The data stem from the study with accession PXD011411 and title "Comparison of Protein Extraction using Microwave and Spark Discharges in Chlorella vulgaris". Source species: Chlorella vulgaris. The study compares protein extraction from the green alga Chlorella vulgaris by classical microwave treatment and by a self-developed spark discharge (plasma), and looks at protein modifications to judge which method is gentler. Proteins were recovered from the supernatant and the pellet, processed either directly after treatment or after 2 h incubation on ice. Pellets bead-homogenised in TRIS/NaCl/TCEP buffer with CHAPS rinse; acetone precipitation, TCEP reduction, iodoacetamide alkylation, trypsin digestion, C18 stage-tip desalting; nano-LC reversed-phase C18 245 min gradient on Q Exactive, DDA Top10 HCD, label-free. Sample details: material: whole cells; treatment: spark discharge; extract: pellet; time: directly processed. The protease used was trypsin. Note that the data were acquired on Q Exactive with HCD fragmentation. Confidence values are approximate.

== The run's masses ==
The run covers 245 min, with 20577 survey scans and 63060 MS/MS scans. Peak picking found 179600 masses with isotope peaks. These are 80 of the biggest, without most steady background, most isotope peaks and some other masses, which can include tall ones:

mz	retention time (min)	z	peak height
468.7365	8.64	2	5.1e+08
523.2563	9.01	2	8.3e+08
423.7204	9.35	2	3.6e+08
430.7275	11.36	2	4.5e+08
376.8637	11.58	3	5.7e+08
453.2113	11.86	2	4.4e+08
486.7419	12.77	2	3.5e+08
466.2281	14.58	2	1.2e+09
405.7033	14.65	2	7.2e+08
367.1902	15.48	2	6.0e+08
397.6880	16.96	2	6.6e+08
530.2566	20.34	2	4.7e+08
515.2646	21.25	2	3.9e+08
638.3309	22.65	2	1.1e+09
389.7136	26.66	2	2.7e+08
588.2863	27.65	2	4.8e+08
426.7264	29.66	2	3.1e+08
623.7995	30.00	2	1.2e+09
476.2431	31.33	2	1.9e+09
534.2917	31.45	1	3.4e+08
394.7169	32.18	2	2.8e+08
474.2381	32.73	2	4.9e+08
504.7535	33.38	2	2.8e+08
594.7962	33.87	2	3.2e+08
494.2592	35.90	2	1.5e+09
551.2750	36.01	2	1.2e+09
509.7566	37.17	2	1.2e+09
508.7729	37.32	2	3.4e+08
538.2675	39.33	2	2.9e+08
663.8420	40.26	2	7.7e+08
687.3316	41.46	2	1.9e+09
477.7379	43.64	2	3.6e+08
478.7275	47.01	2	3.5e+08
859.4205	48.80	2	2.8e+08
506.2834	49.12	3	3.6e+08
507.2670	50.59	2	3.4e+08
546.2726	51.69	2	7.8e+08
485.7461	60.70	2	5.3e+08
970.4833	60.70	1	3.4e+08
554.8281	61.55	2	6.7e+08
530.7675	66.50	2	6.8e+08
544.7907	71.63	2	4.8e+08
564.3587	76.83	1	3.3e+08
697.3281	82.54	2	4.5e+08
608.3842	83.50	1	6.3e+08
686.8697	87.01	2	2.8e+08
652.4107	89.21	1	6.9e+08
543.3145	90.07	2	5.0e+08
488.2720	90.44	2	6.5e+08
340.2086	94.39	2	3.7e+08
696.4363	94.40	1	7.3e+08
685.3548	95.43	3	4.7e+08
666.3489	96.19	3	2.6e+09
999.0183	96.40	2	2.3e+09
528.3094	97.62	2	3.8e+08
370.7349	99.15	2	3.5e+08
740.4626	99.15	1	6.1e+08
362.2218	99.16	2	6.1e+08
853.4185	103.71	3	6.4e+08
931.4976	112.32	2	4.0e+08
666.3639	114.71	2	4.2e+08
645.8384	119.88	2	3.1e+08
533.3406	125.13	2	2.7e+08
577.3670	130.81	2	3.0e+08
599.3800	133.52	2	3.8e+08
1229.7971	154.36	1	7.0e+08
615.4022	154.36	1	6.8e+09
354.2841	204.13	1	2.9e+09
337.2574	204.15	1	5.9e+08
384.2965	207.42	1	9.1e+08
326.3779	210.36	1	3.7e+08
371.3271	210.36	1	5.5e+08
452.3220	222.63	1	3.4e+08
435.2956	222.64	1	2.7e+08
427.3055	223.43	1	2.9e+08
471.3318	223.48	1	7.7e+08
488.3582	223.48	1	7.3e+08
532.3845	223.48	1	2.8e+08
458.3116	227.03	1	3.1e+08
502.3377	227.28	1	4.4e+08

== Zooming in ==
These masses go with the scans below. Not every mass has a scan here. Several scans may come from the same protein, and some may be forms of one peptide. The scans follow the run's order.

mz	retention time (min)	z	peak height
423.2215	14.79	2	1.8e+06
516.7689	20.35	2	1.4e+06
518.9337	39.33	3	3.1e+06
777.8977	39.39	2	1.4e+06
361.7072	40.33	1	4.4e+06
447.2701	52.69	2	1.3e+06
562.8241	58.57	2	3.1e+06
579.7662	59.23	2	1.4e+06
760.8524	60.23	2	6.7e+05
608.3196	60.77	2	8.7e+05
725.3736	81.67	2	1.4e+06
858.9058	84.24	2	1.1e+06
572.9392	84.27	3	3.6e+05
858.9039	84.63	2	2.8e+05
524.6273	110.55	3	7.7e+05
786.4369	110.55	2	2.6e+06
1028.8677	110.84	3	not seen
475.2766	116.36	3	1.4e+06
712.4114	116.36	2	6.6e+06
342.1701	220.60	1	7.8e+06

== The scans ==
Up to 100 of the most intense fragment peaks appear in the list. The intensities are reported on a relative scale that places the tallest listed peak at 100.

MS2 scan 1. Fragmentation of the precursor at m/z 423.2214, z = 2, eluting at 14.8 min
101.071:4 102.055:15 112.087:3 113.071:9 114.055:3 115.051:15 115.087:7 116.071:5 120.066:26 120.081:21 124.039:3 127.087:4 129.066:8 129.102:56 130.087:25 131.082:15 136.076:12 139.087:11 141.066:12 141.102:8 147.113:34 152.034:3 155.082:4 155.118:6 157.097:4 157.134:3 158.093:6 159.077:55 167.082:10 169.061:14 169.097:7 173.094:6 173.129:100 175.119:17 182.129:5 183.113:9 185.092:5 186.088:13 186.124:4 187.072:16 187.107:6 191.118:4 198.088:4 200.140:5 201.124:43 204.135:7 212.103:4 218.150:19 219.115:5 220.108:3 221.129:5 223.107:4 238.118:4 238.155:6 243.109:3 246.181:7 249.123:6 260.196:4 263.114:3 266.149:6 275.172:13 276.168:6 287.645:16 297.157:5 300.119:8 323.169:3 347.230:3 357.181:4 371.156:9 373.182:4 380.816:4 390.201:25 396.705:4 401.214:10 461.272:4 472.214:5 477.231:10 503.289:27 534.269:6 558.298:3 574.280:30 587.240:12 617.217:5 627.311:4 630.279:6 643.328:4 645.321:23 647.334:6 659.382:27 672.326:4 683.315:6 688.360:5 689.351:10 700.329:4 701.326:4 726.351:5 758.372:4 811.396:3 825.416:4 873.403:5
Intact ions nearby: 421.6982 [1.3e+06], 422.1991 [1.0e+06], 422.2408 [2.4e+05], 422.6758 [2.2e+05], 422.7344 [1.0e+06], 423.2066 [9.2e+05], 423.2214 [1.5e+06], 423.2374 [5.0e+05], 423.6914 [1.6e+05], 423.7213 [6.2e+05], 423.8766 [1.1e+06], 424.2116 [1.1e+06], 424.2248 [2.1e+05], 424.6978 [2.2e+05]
Suggested sequence: SLAPSN(+0.98)AGK
Conf.: 0.99
Source protein: NmrA-like domain-containing protein (D9Q98_005629, A0A9D4TMB8)
Fragment ions: 173.129 is a2, 129.102 is y1-H2O, 201.124 is b2, 147.113 is y1, 574.280 is y6, 130.087 is y1-NH3, 390.201 is y4, 645.321 is y7, 287.645 is y6^2, 275.172 is y3, 477.231 is y5, 183.113 is b2-H2O, 371.156 is APSN(+0.98) internal, 300.119 is PSN(+0.98) internal, 204.135 is y2, 187.107 is y2-NH3, 627.311 is y7-H2O, 186.124 is y2-H2O

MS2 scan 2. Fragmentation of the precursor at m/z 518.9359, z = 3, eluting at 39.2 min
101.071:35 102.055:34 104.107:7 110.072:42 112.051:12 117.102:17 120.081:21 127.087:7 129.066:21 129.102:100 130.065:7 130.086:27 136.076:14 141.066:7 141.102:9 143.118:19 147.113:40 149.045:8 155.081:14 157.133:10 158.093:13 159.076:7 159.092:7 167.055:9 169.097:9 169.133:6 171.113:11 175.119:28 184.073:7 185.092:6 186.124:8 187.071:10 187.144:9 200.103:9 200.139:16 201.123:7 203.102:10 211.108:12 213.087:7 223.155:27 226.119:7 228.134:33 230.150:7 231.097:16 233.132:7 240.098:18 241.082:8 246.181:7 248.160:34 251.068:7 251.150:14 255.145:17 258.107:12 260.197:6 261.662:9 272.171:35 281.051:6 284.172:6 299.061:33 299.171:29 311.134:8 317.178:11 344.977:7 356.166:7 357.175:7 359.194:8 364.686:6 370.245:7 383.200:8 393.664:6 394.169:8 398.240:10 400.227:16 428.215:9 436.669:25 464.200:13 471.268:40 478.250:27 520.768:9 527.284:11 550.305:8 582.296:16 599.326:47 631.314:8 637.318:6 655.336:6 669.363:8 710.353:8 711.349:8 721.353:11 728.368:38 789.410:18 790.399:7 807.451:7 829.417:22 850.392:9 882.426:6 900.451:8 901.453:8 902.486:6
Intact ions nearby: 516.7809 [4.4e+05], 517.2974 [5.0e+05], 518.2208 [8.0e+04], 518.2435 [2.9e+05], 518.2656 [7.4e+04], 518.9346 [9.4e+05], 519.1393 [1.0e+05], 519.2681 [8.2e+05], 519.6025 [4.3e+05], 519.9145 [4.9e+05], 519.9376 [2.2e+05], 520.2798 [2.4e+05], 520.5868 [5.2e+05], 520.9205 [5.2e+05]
Suggested sequence: VQAVEQATEQAQPR
Conf.: 0.99
Source protein: Uncharacterized protein (D9Q98_008645, A0A9D4YU31)
Fragment ions: 599.326 is y5, 471.268 is y4, 728.368 is y6, 272.171 is y2, 101.071 is immonium Q, 102.055 is immonium E, 228.134 is b2, 299.171 is b3, 175.119 is y1, 829.417 is y7, 255.145 is y2-NH3, 200.139 is a2, 400.227 is y3, 582.296 is y5-NH3, 158.093 is y1-NH3, 211.108 is b2-NH3, 527.284 is b5, 398.240 is b4, 428.215 is QAVE internal, 901.453 is y8 13C, 711.349 is y6-NH3, 710.353 is y6-H2O, 383.200 is y3-NH3, 900.451 is y8, 357.175 is VEQ internal, 370.245 is a4, 364.686 is y6^2, 655.336 is b6

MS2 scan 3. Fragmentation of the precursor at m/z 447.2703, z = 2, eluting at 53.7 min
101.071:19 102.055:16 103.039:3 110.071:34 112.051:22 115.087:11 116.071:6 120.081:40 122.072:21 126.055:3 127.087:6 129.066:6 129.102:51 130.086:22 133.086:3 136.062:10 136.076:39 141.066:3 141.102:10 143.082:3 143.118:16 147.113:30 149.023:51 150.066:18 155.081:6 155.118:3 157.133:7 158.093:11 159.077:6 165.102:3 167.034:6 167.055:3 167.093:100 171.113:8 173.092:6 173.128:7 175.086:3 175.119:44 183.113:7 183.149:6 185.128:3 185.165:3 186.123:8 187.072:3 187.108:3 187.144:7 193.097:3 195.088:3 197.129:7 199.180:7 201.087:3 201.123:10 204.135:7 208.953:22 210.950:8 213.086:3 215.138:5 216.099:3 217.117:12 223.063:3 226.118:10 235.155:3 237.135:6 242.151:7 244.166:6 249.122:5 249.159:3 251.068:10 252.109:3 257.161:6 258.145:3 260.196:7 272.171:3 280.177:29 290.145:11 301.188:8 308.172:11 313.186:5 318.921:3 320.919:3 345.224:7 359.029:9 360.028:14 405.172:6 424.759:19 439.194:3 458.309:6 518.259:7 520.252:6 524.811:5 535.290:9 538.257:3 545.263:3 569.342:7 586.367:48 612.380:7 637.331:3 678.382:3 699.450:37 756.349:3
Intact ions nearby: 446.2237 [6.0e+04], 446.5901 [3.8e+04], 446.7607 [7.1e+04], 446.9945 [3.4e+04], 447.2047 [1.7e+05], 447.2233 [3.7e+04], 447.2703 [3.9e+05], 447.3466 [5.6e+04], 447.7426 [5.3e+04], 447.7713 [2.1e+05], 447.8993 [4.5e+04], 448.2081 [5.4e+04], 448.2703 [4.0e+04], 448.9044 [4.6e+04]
Suggested sequence: (+57.02)-HIQLAVR
Conf.: 0.45
Other possibilities: H(+57.02)IQLAVR (confidence 0.45)
Source protein: Histone H2A (D9Q98_005683, A0A9D4TMH6)
Fragment ions, assuming the first: 167.093 is a1, 586.367 is y5, 175.119 is y1, 699.450 is y6, 110.071 is immonium H, 280.177 is a2, 101.071 is immonium Q, 158.093 is y1-NH3, 308.172 is b2, 345.224 is y3, 569.342 is y5-NH3, 458.309 is y4, 257.161 is y2-NH3, 313.186 is QLA internal, 195.088 is b1

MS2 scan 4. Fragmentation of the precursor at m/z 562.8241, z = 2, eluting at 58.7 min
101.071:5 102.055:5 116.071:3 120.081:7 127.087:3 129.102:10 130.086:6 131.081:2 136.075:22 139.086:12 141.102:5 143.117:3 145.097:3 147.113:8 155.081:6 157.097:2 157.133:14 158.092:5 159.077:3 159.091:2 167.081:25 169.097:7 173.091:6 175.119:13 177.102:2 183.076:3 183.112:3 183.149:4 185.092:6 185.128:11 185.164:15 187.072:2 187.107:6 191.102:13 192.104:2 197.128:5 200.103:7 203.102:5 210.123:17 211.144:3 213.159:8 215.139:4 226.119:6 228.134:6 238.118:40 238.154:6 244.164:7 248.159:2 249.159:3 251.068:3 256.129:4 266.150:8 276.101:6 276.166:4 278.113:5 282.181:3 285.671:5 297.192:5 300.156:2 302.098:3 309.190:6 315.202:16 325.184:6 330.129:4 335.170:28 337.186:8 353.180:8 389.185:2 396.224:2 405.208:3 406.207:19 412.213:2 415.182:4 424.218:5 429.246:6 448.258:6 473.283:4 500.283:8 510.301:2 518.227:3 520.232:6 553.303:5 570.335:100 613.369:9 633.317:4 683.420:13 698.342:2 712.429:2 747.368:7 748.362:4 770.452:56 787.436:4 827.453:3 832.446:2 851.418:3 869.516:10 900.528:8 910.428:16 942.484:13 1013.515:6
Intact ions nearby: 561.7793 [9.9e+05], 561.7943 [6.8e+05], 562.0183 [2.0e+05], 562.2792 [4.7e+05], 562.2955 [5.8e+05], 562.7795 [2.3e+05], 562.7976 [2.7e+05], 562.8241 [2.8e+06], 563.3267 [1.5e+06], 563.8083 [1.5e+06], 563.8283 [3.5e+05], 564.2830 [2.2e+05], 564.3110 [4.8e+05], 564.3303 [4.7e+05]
Suggested sequence: no reliable match
Some peaks fit a peptide that may have been co-isolated: LADDVLANPAK [z=2] - 147.113 is y1, 185.128 is b2, 300.156 is b3, 315.202 is y3, 415.182 is b4, 429.246 is y4, 500.283 is y5, 613.369 is y6, 942.484 is y9

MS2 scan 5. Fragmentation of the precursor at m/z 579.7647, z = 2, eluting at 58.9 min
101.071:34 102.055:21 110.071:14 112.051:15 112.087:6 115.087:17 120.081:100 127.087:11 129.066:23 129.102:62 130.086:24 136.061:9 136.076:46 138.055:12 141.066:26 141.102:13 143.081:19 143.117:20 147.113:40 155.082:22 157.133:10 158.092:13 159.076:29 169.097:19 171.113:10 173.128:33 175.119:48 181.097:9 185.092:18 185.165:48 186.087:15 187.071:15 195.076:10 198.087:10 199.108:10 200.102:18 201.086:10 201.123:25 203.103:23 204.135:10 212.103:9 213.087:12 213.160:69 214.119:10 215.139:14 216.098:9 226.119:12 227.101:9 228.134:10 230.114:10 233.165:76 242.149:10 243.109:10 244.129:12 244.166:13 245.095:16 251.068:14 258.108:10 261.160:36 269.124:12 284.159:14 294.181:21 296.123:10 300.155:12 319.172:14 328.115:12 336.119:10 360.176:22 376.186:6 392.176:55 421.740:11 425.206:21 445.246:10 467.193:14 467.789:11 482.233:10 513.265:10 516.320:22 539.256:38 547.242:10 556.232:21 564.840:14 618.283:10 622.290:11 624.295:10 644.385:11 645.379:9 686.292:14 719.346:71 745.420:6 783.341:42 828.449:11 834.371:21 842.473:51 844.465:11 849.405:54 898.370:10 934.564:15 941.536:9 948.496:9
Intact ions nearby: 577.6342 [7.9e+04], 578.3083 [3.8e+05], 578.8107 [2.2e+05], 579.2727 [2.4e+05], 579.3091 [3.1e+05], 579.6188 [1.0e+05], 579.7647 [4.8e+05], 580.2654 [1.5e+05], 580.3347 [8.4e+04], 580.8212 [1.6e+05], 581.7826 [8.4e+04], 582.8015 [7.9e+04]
Suggested sequence: LFDPM(+15.99)GYSGR
Conf.: 0.99
Source protein: Uncharacterized protein (D9Q98_008815, A0A9D4YU37)
Fragment ions: 120.081 is immonium F, 233.165 is a2, 719.346 is y7-CH4SO, 392.176 is y7^2, 175.119 is y1, 136.076 is immonium Y, 783.341 is y7, 539.256 is y5, 261.160 is b2, 360.176 is y7-CH4SO^2, 834.371 is y8-CH4SO, 319.172 is y3, 686.292 is y6, 158.092 is y1-NH3, 622.290 is y6-CH4SO, 482.233 is y4, 898.370 is y8, 112.087 is immonium R-NH3, 376.186 is b3

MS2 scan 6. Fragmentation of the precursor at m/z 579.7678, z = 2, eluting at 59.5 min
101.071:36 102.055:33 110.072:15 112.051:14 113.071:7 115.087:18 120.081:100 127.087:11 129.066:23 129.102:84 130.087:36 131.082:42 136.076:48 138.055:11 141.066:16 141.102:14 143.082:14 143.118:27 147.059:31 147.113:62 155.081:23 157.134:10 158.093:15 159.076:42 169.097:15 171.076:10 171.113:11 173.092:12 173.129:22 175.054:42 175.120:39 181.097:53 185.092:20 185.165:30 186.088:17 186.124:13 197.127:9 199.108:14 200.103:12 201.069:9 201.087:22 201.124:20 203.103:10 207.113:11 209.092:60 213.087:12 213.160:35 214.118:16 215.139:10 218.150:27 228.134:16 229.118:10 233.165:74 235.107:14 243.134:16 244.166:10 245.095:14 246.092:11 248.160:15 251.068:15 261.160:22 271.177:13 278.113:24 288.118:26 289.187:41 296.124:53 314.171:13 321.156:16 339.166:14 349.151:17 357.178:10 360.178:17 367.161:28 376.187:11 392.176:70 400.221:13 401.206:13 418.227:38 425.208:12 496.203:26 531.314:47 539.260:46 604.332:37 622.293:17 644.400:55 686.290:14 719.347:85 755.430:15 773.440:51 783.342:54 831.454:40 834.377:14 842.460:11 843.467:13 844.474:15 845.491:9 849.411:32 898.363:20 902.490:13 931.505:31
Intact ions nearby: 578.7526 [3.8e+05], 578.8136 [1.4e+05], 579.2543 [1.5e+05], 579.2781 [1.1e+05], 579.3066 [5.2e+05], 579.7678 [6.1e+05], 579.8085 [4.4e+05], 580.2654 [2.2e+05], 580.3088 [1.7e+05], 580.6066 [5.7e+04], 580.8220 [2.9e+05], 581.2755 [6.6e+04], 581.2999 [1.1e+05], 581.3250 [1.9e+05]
Same precursor as scan 5. The peaks in common include that scan's b2, b3, y1, y5, y6, y7, y7^2 and y8.
Suggested sequence: LFDPM(+15.99)GYSGR
Conf.: 0.95
Source protein: Uncharacterized protein (D9Q98_008815, A0A9D4YU37)
Fragment ions: 120.081 is immonium F, 719.347 is y7-CH4SO, 233.165 is a2, 392.176 is y7^2, 783.342 is y7, 136.076 is immonium Y, 539.260 is y5, 175.120 is y1, 261.160 is b2, 898.363 is y8, 622.293 is y6-CH4SO, 360.178 is y7-CH4SO^2, 158.093 is y1-NH3, 686.290 is y6, 834.377 is y8-CH4SO, 376.187 is b3

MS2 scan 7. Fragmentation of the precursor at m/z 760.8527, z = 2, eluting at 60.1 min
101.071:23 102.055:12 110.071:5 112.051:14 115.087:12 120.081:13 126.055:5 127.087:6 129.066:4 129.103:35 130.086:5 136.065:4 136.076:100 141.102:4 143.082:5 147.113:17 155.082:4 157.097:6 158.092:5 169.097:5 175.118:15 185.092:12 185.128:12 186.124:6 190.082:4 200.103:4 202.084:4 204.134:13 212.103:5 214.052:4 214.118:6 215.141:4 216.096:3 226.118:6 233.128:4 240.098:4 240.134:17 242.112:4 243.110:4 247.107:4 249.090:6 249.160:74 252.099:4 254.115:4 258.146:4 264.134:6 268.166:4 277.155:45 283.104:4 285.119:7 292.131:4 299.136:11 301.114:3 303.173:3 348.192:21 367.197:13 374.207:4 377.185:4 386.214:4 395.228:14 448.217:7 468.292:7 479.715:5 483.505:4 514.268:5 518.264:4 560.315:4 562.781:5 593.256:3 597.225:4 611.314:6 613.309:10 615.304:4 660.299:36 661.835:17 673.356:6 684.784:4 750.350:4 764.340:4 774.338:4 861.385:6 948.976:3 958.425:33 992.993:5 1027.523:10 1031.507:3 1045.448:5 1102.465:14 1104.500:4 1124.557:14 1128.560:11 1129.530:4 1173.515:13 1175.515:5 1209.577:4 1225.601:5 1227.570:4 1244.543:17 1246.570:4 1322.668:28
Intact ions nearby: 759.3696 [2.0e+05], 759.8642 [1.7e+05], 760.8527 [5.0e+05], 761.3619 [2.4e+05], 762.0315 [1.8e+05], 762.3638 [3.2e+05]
Suggested sequence: YLAAGSPSNPDWDK
Conf.: 0.99
Source protein: COX assembly mitochondrial protein (D9Q98_002779, A0A9D4TTW8)
Fragment ions: 136.076 is immonium Y, 249.160 is a2, 277.155 is b2, 660.299 is y5, 129.103 is y1-H2O, 958.425 is y8, 101.071 is AG-CO internal, 348.192 is b3, 147.113 is y1, 1244.543 is y12, 1102.465 is y10, 1173.515 is y11, 115.087 is AA-CO internal, 185.128 is LA internal, 185.092 is SP internal, 299.136 is PSN internal, 448.217 is y3, 157.097 is SP-CO internal, 861.385 is y7, 1045.448 is y9, 479.715 is y8^2, 130.086 is y1-NH3, 143.082 is AA internal, 212.103 is NP internal, 129.066 is AG internal, 202.084 is SN internal, 200.103 is AAG internal, 774.338 is y6, 242.112 is GSP internal, 216.096 is AGS internal

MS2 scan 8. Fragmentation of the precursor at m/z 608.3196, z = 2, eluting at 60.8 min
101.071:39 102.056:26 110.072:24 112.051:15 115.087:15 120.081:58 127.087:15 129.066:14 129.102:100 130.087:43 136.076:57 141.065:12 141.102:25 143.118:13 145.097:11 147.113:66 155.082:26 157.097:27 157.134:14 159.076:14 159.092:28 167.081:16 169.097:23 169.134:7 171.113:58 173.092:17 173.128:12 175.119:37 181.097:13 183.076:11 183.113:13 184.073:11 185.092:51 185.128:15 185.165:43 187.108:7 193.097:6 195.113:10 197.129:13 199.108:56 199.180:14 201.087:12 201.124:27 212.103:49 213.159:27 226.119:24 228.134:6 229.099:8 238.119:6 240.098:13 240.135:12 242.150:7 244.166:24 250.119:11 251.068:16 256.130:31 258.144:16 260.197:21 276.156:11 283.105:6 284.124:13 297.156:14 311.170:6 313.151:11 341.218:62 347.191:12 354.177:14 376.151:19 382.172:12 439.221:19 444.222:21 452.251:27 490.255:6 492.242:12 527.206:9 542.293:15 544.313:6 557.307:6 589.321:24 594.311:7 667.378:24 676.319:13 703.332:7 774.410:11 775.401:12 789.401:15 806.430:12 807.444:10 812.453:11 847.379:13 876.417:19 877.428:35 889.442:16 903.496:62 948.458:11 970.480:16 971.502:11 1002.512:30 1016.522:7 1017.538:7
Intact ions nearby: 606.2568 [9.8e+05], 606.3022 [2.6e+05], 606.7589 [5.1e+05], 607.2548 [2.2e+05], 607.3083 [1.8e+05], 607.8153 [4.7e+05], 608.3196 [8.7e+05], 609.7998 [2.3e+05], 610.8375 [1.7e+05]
Suggested sequence: TPNPGAAFIAEK
Conf.: 0.99
Source protein: Uncharacterized protein (D9Q98_008815, A0A9D4YU37)
Fragment ions: 129.102 is y1-H2O, 147.113 is y1, 903.496 is y9, 120.081 is immonium F, 171.113 is a2, 199.108 is b2, 130.087 is y1-NH3, 452.251 is y9^2, 102.056 is immonium E, 226.119 is PGA internal, 444.222 is PGAAF internal, 258.144 is y2-H2O, 297.156 is PGAA internal, 181.097 is b2-H2O, 347.191 is y3, 276.156 is y2, 313.151 is b3, 1017.538 is y10, 557.307 is PGAAFI internal

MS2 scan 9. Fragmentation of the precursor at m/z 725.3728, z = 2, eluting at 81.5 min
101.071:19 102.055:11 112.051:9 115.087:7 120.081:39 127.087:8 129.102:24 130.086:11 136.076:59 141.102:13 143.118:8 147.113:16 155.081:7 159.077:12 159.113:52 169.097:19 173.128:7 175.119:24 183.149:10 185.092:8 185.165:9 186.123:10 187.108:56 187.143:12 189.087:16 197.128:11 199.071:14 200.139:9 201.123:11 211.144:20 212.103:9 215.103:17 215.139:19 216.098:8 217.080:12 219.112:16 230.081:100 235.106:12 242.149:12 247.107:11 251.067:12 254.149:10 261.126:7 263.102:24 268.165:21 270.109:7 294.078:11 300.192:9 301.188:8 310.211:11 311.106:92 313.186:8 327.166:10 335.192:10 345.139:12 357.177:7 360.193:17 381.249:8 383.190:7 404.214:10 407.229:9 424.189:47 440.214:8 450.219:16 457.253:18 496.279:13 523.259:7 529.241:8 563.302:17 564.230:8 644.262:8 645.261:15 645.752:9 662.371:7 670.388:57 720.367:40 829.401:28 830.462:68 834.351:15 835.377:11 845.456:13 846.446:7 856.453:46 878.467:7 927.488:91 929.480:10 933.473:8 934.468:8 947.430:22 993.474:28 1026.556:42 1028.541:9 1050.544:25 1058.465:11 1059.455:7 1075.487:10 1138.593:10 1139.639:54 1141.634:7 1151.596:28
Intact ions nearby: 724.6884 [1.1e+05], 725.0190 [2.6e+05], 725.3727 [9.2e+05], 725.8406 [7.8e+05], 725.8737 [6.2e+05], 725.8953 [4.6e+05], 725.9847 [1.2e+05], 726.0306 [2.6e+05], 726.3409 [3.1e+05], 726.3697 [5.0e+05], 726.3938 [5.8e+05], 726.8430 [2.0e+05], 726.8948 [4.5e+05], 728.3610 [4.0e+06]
Suggested sequence: YM(+15.99)LVAGEPGEVLR
Conf.: 0.99
Source protein: Profilin (D9Q98_002569, A0A9D4TTH1)
Fragment ions: 311.106 is b2, 927.488 is y9, 136.076 is immonium Y, 670.388 is y6, 1139.639 is y11, 424.189 is b3, 856.453 is y8, 1026.556 is y10, 175.119 is y1, 360.193 is b3-CH4SO, 496.279 is PGEVL internal, 102.055 is immonium E, 247.107 is b2-CH4SO, 357.177 is VAGE internal, 383.190 is PGEV internal, 523.259 is b4

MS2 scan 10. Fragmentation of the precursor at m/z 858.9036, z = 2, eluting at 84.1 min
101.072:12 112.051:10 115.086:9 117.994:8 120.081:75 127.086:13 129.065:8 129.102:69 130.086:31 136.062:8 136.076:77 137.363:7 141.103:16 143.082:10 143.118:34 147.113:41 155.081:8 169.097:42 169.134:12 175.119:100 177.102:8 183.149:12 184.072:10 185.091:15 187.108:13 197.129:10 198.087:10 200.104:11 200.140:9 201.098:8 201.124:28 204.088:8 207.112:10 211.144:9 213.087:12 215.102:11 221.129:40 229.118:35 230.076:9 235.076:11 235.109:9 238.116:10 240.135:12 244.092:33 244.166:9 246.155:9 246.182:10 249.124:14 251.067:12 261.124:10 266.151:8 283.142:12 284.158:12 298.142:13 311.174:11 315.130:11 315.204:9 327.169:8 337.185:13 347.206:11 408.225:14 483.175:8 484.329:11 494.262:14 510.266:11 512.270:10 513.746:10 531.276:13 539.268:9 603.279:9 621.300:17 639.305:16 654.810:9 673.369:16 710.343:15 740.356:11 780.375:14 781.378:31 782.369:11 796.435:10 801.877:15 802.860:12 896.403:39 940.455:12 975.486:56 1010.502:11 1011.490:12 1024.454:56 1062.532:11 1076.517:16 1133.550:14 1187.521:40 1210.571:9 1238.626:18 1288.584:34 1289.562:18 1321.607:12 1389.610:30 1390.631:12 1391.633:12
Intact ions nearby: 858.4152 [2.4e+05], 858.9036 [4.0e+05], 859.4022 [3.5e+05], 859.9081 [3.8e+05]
Suggested sequence: LDVTTYQDAAEYTAR
Conf.: 0.99
Source protein: NmrA-like domain-containing protein (D9Q98_005629, A0A9D4TMB8)
Fragment ions: 175.119 is y1, 136.076 is immonium Y, 1024.454 is y9, 1187.521 is y10, 896.403 is y8, 229.118 is b2, 1288.584 is y11, 781.378 is y7, 1389.610 is y12, 201.124 is a2, 621.300 is y5-H2O, 639.305 is y5, 710.343 is y6, 101.072 is immonium Q, 510.266 is y4, 347.206 is y3, 315.130 is QDA internal, 512.270 is b5-H2O, 246.155 is y2

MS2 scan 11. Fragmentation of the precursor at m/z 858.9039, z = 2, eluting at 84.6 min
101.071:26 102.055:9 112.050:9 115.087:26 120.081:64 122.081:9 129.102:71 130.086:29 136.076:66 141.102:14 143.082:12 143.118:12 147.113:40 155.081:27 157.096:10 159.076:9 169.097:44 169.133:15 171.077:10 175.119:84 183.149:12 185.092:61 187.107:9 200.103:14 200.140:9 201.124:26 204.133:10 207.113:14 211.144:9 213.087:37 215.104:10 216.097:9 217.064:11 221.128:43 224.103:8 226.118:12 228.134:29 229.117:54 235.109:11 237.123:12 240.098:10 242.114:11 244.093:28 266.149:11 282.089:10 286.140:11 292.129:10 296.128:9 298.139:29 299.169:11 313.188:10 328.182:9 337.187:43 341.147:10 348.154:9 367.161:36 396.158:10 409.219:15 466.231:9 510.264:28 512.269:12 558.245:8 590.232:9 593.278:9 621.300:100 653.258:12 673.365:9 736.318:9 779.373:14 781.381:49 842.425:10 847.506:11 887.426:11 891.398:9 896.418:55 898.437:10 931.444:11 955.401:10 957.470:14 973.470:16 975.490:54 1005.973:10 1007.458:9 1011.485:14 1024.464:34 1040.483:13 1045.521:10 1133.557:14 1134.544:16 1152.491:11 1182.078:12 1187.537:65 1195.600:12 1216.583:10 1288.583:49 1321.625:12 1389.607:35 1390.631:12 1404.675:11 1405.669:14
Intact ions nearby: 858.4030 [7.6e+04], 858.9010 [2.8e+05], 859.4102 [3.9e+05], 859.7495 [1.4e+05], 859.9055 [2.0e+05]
Same precursor as scan 10. Recurring here: that scan's y1, y4, y7, y8, y9, y10, y11 and y12.
Suggested sequence: LDVTTYQDAAEYTAR
Conf.: 0.99
Source protein: NmrA-like domain-containing protein (D9Q98_005629, A0A9D4TMB8)
Fragment ions: 621.300 is y5-H2O, 175.119 is y1, 136.076 is immonium Y, 1187.537 is y10, 896.418 is y8, 229.117 is b2, 1288.583 is y11, 781.381 is y7, 1389.607 is y12, 1024.464 is y9, 510.264 is y4, 101.071 is immonium Q, 201.124 is a2, 512.269 is b5-H2O, 328.182 is b3, 102.055 is immonium E, 1007.458 is b9

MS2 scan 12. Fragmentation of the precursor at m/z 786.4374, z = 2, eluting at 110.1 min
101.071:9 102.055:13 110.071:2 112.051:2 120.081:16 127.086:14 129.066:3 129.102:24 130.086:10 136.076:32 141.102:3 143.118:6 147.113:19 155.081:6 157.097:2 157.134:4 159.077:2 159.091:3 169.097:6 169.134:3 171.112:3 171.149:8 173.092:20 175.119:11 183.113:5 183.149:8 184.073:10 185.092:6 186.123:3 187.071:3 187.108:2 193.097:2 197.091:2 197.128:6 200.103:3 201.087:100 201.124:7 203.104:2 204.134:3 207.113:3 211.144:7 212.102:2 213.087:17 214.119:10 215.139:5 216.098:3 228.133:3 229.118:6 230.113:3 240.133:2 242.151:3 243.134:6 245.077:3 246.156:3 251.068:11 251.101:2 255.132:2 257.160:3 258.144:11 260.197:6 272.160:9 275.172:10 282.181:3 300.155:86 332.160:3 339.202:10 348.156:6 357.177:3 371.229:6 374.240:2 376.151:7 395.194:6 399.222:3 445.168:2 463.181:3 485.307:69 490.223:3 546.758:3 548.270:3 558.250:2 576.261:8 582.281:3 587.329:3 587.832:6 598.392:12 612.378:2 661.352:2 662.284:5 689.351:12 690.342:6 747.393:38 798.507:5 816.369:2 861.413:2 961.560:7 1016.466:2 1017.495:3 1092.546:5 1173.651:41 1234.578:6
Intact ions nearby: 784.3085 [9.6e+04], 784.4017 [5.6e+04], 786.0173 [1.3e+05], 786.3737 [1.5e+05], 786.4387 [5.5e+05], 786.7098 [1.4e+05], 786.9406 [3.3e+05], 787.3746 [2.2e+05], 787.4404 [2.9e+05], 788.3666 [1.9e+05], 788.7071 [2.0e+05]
Suggested sequence: AEVVPDYSLLPLQK
Conf.: 0.99
Source protein: Uncharacterized protein (D9Q98_008815, A0A9D4YU37)
Fragment ions: 201.087 is b2, 300.155 is b3, 485.307 is y4, 1173.651 is y10, 136.076 is immonium Y, 129.102 is y1-H2O, 173.092 is a2, 147.113 is y1, 213.087 is PD internal, 102.055 is immonium E, 598.392 is y5, 689.351 is PDYSLL internal, 258.144 is y2-NH3, 339.202 is PLQ internal, 275.172 is y2, 130.086 is y1-NH3, 101.071 is immonium Q, 272.160 is a3, 183.149 is LP-CO internal, 576.261 is PDYSL internal, 211.144 is LP internal, 376.151 is PDY internal, 201.124 is SL internal, 371.229 is y3-NH3, 197.128 is VP internal, 185.092 is PD-CO internal, 229.118 is EV internal, 798.507 is y7, 183.113 is SL-H2O internal, 257.160 is y2-H2O, 169.134 is VP-CO internal, 399.222 is b4, 463.181 is PDYS internal, 242.151 is LQ internal, 587.329 is y10^2, 251.101 is YS internal

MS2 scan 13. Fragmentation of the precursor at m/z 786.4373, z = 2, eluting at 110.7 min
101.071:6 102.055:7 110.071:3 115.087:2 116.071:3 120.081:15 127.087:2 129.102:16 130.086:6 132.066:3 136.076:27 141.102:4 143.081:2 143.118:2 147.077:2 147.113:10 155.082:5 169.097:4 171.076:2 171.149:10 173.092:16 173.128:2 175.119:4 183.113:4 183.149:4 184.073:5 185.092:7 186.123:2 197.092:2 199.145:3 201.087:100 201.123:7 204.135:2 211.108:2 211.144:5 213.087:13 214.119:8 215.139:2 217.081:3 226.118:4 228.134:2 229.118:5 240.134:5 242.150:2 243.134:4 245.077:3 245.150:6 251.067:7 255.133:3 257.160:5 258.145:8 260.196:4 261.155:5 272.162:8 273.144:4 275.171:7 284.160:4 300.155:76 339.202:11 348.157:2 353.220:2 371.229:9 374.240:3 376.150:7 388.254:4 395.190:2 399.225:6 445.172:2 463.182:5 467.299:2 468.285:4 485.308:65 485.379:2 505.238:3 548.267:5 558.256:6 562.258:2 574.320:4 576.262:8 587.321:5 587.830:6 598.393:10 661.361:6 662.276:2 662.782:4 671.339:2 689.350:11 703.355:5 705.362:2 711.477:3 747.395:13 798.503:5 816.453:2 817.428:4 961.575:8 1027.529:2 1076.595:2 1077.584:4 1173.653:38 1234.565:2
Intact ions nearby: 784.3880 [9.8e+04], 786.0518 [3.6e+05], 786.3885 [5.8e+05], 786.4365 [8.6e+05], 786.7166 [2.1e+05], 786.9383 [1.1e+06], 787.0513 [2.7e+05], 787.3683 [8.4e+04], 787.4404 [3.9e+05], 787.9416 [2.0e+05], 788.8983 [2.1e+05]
The same precursor as scan 12. Recurring here: scan 12's b4, y1, y2, y4, y5, y7, y10 and y10^2.
Suggested sequence: AEVVPDYSLLPLQK
Conf.: 0.99
Source protein: Uncharacterized protein (D9Q98_008815, A0A9D4YU37)
Fragment ions: 201.087 is b2, 300.155 is b3, 485.308 is y4, 1173.653 is y10, 136.076 is immonium Y, 129.102 is y1-H2O, 173.092 is a2, 213.087 is PD internal, 339.202 is PLQ internal, 689.350 is PDYSLL internal, 171.149 is VV-CO internal, 147.113 is y1, 598.393 is y5, 371.229 is y3-NH3, 272.162 is a3, 576.262 is PDYSL internal, 258.145 is y2-NH3, 961.575 is y8, 275.171 is y2, 185.092 is PD-CO internal, 376.150 is PDY internal, 102.055 is immonium E, 201.123 is SL internal, 399.225 is b4, 130.086 is y1-NH3, 101.071 is immonium Q, 229.118 is EV internal, 463.182 is PDYS internal, 211.144 is LP internal, 587.321 is y10^2, 257.160 is y2-H2O, 798.503 is y7, 183.113 is SL-H2O internal, 183.149 is LP-CO internal, 468.285 is y4-NH3, 388.254 is y3, 199.145 is VV internal, 711.477 is y6, 467.299 is y4-H2O, 242.150 is LQ internal, 211.108 is EV-H2O internal, 173.128 is SL-CO internal, 1076.595 is y9

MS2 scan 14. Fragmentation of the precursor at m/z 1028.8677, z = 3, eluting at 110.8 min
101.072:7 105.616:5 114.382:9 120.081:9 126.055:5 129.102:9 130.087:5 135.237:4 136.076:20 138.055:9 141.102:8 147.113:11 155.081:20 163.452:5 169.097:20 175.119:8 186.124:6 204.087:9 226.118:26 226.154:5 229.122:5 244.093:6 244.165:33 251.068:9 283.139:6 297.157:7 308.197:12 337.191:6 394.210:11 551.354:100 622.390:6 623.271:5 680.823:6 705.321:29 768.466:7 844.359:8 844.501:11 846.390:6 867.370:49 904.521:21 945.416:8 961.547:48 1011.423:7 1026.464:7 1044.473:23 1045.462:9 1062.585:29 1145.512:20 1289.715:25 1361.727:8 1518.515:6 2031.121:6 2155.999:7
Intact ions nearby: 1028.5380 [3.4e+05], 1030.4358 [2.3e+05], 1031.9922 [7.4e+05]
Suggested sequence: unassigned

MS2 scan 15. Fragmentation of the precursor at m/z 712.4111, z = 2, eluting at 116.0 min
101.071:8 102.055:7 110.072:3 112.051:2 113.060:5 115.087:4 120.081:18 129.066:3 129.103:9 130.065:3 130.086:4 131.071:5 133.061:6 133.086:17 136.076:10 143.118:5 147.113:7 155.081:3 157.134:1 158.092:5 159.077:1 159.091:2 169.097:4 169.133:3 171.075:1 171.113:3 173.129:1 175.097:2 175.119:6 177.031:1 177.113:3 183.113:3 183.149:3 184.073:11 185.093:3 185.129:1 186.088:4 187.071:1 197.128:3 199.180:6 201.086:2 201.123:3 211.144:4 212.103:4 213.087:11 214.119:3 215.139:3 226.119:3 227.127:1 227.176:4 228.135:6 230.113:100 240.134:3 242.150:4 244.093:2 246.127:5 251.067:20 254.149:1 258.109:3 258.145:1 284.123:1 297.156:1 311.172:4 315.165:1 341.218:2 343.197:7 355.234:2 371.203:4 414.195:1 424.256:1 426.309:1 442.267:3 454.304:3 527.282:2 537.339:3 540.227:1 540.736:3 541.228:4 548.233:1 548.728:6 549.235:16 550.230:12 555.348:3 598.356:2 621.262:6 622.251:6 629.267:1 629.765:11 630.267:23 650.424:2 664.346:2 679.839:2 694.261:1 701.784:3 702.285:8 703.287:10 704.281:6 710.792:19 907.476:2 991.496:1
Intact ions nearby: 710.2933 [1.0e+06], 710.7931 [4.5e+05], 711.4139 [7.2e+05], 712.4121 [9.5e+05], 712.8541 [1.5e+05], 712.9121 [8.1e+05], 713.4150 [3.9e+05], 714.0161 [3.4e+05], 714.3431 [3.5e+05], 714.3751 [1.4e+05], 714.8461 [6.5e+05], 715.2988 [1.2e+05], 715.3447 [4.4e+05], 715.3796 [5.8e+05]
Suggested sequence: LLAGVTIAEGGVLPN
Conf.: 0.99
Source protein: Histone H2A (D9Q98_005683, A0A9D4TMH6)
Fragment ions: 230.113 is y2, 213.087 is y2-NH3, 343.197 is y3, 102.055 is immonium E, 228.135 is AGV internal, 133.061 is y1, 199.180 is a2, 227.176 is b2, 242.150 is LAG internal, 212.103 is y2-H2O, 537.339 is b6-H2O, 555.348 is b6, 240.134 is GVT-H2O internal, 214.119 is GGV internal, 442.267 is y4, 258.109 is AEG internal, 454.304 is b5, 650.424 is b7-H2O, 341.218 is LAGV internal, 244.093 is EGG internal, 355.234 is b4, 426.309 is a5, 424.256 is y4-H2O, 258.145 is GVT internal

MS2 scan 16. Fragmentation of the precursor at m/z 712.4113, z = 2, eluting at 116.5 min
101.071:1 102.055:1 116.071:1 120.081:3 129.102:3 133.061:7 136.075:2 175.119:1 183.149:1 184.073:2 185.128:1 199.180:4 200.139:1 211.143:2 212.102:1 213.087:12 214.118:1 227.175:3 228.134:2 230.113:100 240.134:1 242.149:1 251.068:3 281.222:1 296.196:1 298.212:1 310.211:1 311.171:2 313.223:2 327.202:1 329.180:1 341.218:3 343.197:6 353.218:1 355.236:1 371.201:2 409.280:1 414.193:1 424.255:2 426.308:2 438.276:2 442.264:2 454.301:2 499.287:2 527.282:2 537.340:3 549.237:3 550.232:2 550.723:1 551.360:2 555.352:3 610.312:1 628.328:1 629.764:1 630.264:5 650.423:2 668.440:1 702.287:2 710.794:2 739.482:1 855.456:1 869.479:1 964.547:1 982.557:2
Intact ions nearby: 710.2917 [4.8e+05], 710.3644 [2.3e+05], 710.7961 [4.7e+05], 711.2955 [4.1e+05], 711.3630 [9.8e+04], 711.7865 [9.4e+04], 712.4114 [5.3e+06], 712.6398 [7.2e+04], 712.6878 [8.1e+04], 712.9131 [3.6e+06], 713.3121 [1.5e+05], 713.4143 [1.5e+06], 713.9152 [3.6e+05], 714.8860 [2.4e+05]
Same precursor as scan 15. The peaks in common include scan 15's b2, b4, b5, b6, y1, y2, y3 and y4.
Suggested sequence: LLAGVTIAEGGVLPN
Conf.: 0.99
Source protein: Histone H2A (D9Q98_005683, A0A9D4TMH6)
Fragment ions: 230.113 is y2, 213.087 is y2-NH3, 133.061 is y1, 343.197 is y3, 199.180 is a2, 341.218 is LAGV internal, 537.340 is b6-H2O, 227.175 is b2, 555.352 is b6, 424.255 is y4-H2O, 650.423 is b7-H2O, 228.134 is AGV internal, 982.557 is b11, 454.301 is b5, 426.308 is a5, 211.143 is LP internal, 499.287 is y5, 442.264 is y4, 102.055 is immonium E, 242.149 is LAG internal, 355.236 is b4, 183.149 is LP-CO internal, 298.212 is b3, 329.180 is AGVT internal, 668.440 is b7, 185.128 is LA internal, 310.211 is VLP internal, 212.102 is y2-H2O, 964.547 is b11-H2O, 214.118 is GGV internal, 869.479 is y9, 327.202 is GGVL internal

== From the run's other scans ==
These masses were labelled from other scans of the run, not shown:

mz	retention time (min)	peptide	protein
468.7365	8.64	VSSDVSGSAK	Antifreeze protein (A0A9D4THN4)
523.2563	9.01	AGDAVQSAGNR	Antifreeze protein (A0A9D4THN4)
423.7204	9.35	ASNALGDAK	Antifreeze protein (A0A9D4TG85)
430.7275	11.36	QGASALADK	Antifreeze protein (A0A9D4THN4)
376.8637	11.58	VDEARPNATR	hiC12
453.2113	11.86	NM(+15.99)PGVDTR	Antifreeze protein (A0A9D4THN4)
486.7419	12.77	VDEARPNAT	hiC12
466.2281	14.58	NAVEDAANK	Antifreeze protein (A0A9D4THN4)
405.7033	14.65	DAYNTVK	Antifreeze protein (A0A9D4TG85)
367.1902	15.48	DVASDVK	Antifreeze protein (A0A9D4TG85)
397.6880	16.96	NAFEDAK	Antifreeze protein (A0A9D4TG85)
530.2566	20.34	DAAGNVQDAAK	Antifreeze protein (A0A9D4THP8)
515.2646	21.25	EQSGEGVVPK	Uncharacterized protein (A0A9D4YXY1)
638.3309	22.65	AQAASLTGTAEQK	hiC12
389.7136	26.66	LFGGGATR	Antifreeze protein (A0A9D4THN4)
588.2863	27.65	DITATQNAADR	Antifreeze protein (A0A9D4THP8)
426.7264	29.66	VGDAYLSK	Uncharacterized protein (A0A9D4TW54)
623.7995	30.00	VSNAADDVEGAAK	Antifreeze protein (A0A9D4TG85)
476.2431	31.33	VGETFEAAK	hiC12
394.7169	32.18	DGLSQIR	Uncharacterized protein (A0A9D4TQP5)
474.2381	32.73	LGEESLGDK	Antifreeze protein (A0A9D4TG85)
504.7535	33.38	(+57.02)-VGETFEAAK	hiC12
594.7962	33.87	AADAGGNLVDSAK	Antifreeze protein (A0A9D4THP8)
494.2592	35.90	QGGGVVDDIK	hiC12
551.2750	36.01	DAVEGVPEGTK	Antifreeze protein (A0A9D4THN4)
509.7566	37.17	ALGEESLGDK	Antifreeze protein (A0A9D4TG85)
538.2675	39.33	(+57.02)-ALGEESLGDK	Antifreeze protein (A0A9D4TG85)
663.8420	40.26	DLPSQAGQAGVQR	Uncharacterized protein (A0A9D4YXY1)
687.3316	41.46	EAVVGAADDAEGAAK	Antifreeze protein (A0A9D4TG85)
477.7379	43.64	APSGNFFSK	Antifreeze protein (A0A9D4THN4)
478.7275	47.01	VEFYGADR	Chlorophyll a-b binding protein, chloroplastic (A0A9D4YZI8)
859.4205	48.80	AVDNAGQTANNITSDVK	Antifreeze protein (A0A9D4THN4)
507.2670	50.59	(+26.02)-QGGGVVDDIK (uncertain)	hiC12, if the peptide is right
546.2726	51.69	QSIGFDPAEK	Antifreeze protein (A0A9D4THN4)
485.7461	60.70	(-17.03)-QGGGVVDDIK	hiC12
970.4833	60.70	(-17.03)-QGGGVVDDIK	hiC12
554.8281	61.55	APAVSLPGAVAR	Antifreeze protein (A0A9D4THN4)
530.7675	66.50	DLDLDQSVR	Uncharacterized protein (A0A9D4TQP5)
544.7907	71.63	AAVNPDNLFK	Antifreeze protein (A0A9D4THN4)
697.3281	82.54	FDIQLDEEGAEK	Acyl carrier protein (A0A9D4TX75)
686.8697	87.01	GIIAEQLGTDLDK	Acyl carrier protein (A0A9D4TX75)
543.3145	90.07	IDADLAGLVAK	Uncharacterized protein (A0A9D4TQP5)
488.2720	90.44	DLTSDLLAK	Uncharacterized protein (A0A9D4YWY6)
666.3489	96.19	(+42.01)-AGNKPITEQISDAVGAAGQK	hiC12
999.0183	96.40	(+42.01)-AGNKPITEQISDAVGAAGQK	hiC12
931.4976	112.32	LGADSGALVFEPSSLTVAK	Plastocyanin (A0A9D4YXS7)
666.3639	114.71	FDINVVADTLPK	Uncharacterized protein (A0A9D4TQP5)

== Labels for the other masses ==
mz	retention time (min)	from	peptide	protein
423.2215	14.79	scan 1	SLAPSN(+0.98)AGK	NmrA-like domain-containing protein (A0A9D4TMB8)
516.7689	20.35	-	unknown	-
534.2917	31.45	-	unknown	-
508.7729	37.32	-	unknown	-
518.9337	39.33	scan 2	VQAVEQATEQAQPR	Uncharacterized protein (A0A9D4YU31)
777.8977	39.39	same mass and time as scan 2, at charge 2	VQAVEQATEQAQPR	Uncharacterized protein (A0A9D4YU31)
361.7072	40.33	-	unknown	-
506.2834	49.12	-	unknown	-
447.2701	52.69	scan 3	(+57.02)-HIQLAVR (site uncertain)	Histone H2A (A0A9D4TMH6)
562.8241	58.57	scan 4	unknown	-
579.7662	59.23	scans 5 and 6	LFDPM(+15.99)GYSGR	Uncharacterized protein (A0A9D4YU37)
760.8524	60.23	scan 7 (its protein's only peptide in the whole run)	YLAAGSPSNPDWDK	COX assembly mitochondrial protein (A0A9D4TTW8) (rests on one peptide)
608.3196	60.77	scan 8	TPNPGAAFIAEK	Uncharacterized protein (A0A9D4YU37)
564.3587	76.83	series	likely an ethoxylated polymer, one of a series 44.026 Da apart in neutral mass	-
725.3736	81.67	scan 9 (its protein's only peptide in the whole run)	YM(+15.99)LVAGEPGEVLR	Profilin (A0A9D4TTH1) (rests on one peptide)
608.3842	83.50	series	likely an ethoxylated polymer, one of a series 44.026 Da apart in neutral mass	-
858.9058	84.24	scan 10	LDVTTYQDAAEYTAR	NmrA-like domain-containing protein (A0A9D4TMB8)
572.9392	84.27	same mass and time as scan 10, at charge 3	LDVTTYQDAAEYTAR	NmrA-like domain-containing protein (A0A9D4TMB8)
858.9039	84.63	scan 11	LDVTTYQDAAEYTAR	NmrA-like domain-containing protein (A0A9D4TMB8)
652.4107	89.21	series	likely an ethoxylated polymer, one of a series 44.026 Da apart in neutral mass	-
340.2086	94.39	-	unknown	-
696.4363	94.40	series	likely an ethoxylated polymer, one of a series 44.026 Da apart in neutral mass	-
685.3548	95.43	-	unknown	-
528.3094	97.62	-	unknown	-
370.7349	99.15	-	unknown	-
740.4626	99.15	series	likely an ethoxylated polymer, one of a series 44.026 Da apart in neutral mass	-
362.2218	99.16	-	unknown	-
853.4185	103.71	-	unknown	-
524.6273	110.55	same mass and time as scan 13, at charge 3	AEVVPDYSLLPLQK	Uncharacterized protein (A0A9D4YU37)
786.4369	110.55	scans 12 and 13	AEVVPDYSLLPLQK	Uncharacterized protein (A0A9D4YU37)
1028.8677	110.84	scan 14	unknown	-
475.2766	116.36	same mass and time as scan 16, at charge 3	LLAGVTIAEGGVLPN	Histone H2A (A0A9D4TMH6)
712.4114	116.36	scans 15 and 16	LLAGVTIAEGGVLPN	Histone H2A (A0A9D4TMH6)
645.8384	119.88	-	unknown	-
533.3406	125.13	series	likely an ethoxylated polymer, one of a series 44.026 Da apart in neutral mass	-
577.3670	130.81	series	likely an ethoxylated polymer, one of a series 44.026 Da apart in neutral mass	-
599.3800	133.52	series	likely an ethoxylated polymer, one of a series 44.026 Da apart in neutral mass	-
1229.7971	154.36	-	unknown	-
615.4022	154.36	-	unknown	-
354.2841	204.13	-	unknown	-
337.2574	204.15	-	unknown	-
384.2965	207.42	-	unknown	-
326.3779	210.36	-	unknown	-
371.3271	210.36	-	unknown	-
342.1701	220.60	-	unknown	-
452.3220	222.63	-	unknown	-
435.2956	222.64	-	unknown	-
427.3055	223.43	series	likely an ethoxylated polymer, one of a series 44.026 Da apart in neutral mass	-
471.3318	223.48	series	likely an ethoxylated polymer, one of a series 44.026 Da apart in neutral mass	-
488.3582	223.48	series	likely an ethoxylated polymer, one of a series 44.026 Da apart in neutral mass	-
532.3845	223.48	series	likely an ethoxylated polymer, one of a series 44.026 Da apart in neutral mass	-
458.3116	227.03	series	likely an ethoxylated polymer, one of a series 44.026 Da apart in neutral mass	-
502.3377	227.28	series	likely an ethoxylated polymer, one of a series 44.026 Da apart in neutral mass	-

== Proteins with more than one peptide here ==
- Scans 1, 10 and 11: 2 peptides of NmrA-like domain-containing protein (D9Q98_005629, A0A9D4TMB8). These scans cover residues 36-44 and 182-196 of its 323 residues.
- Scans 3, 15 and 16: 2 peptides of Histone H2A (D9Q98_005683, A0A9D4TMH6). These scans cover residues 82-88 and 96-110 of its 135 residues.
- Scans 5, 6, 8, 12 and 13: 3 peptides of Uncharacterized protein (D9Q98_008815, A0A9D4YU37). These scans cover residues 55-68, 86-95 and 225-236 of its 343 residues.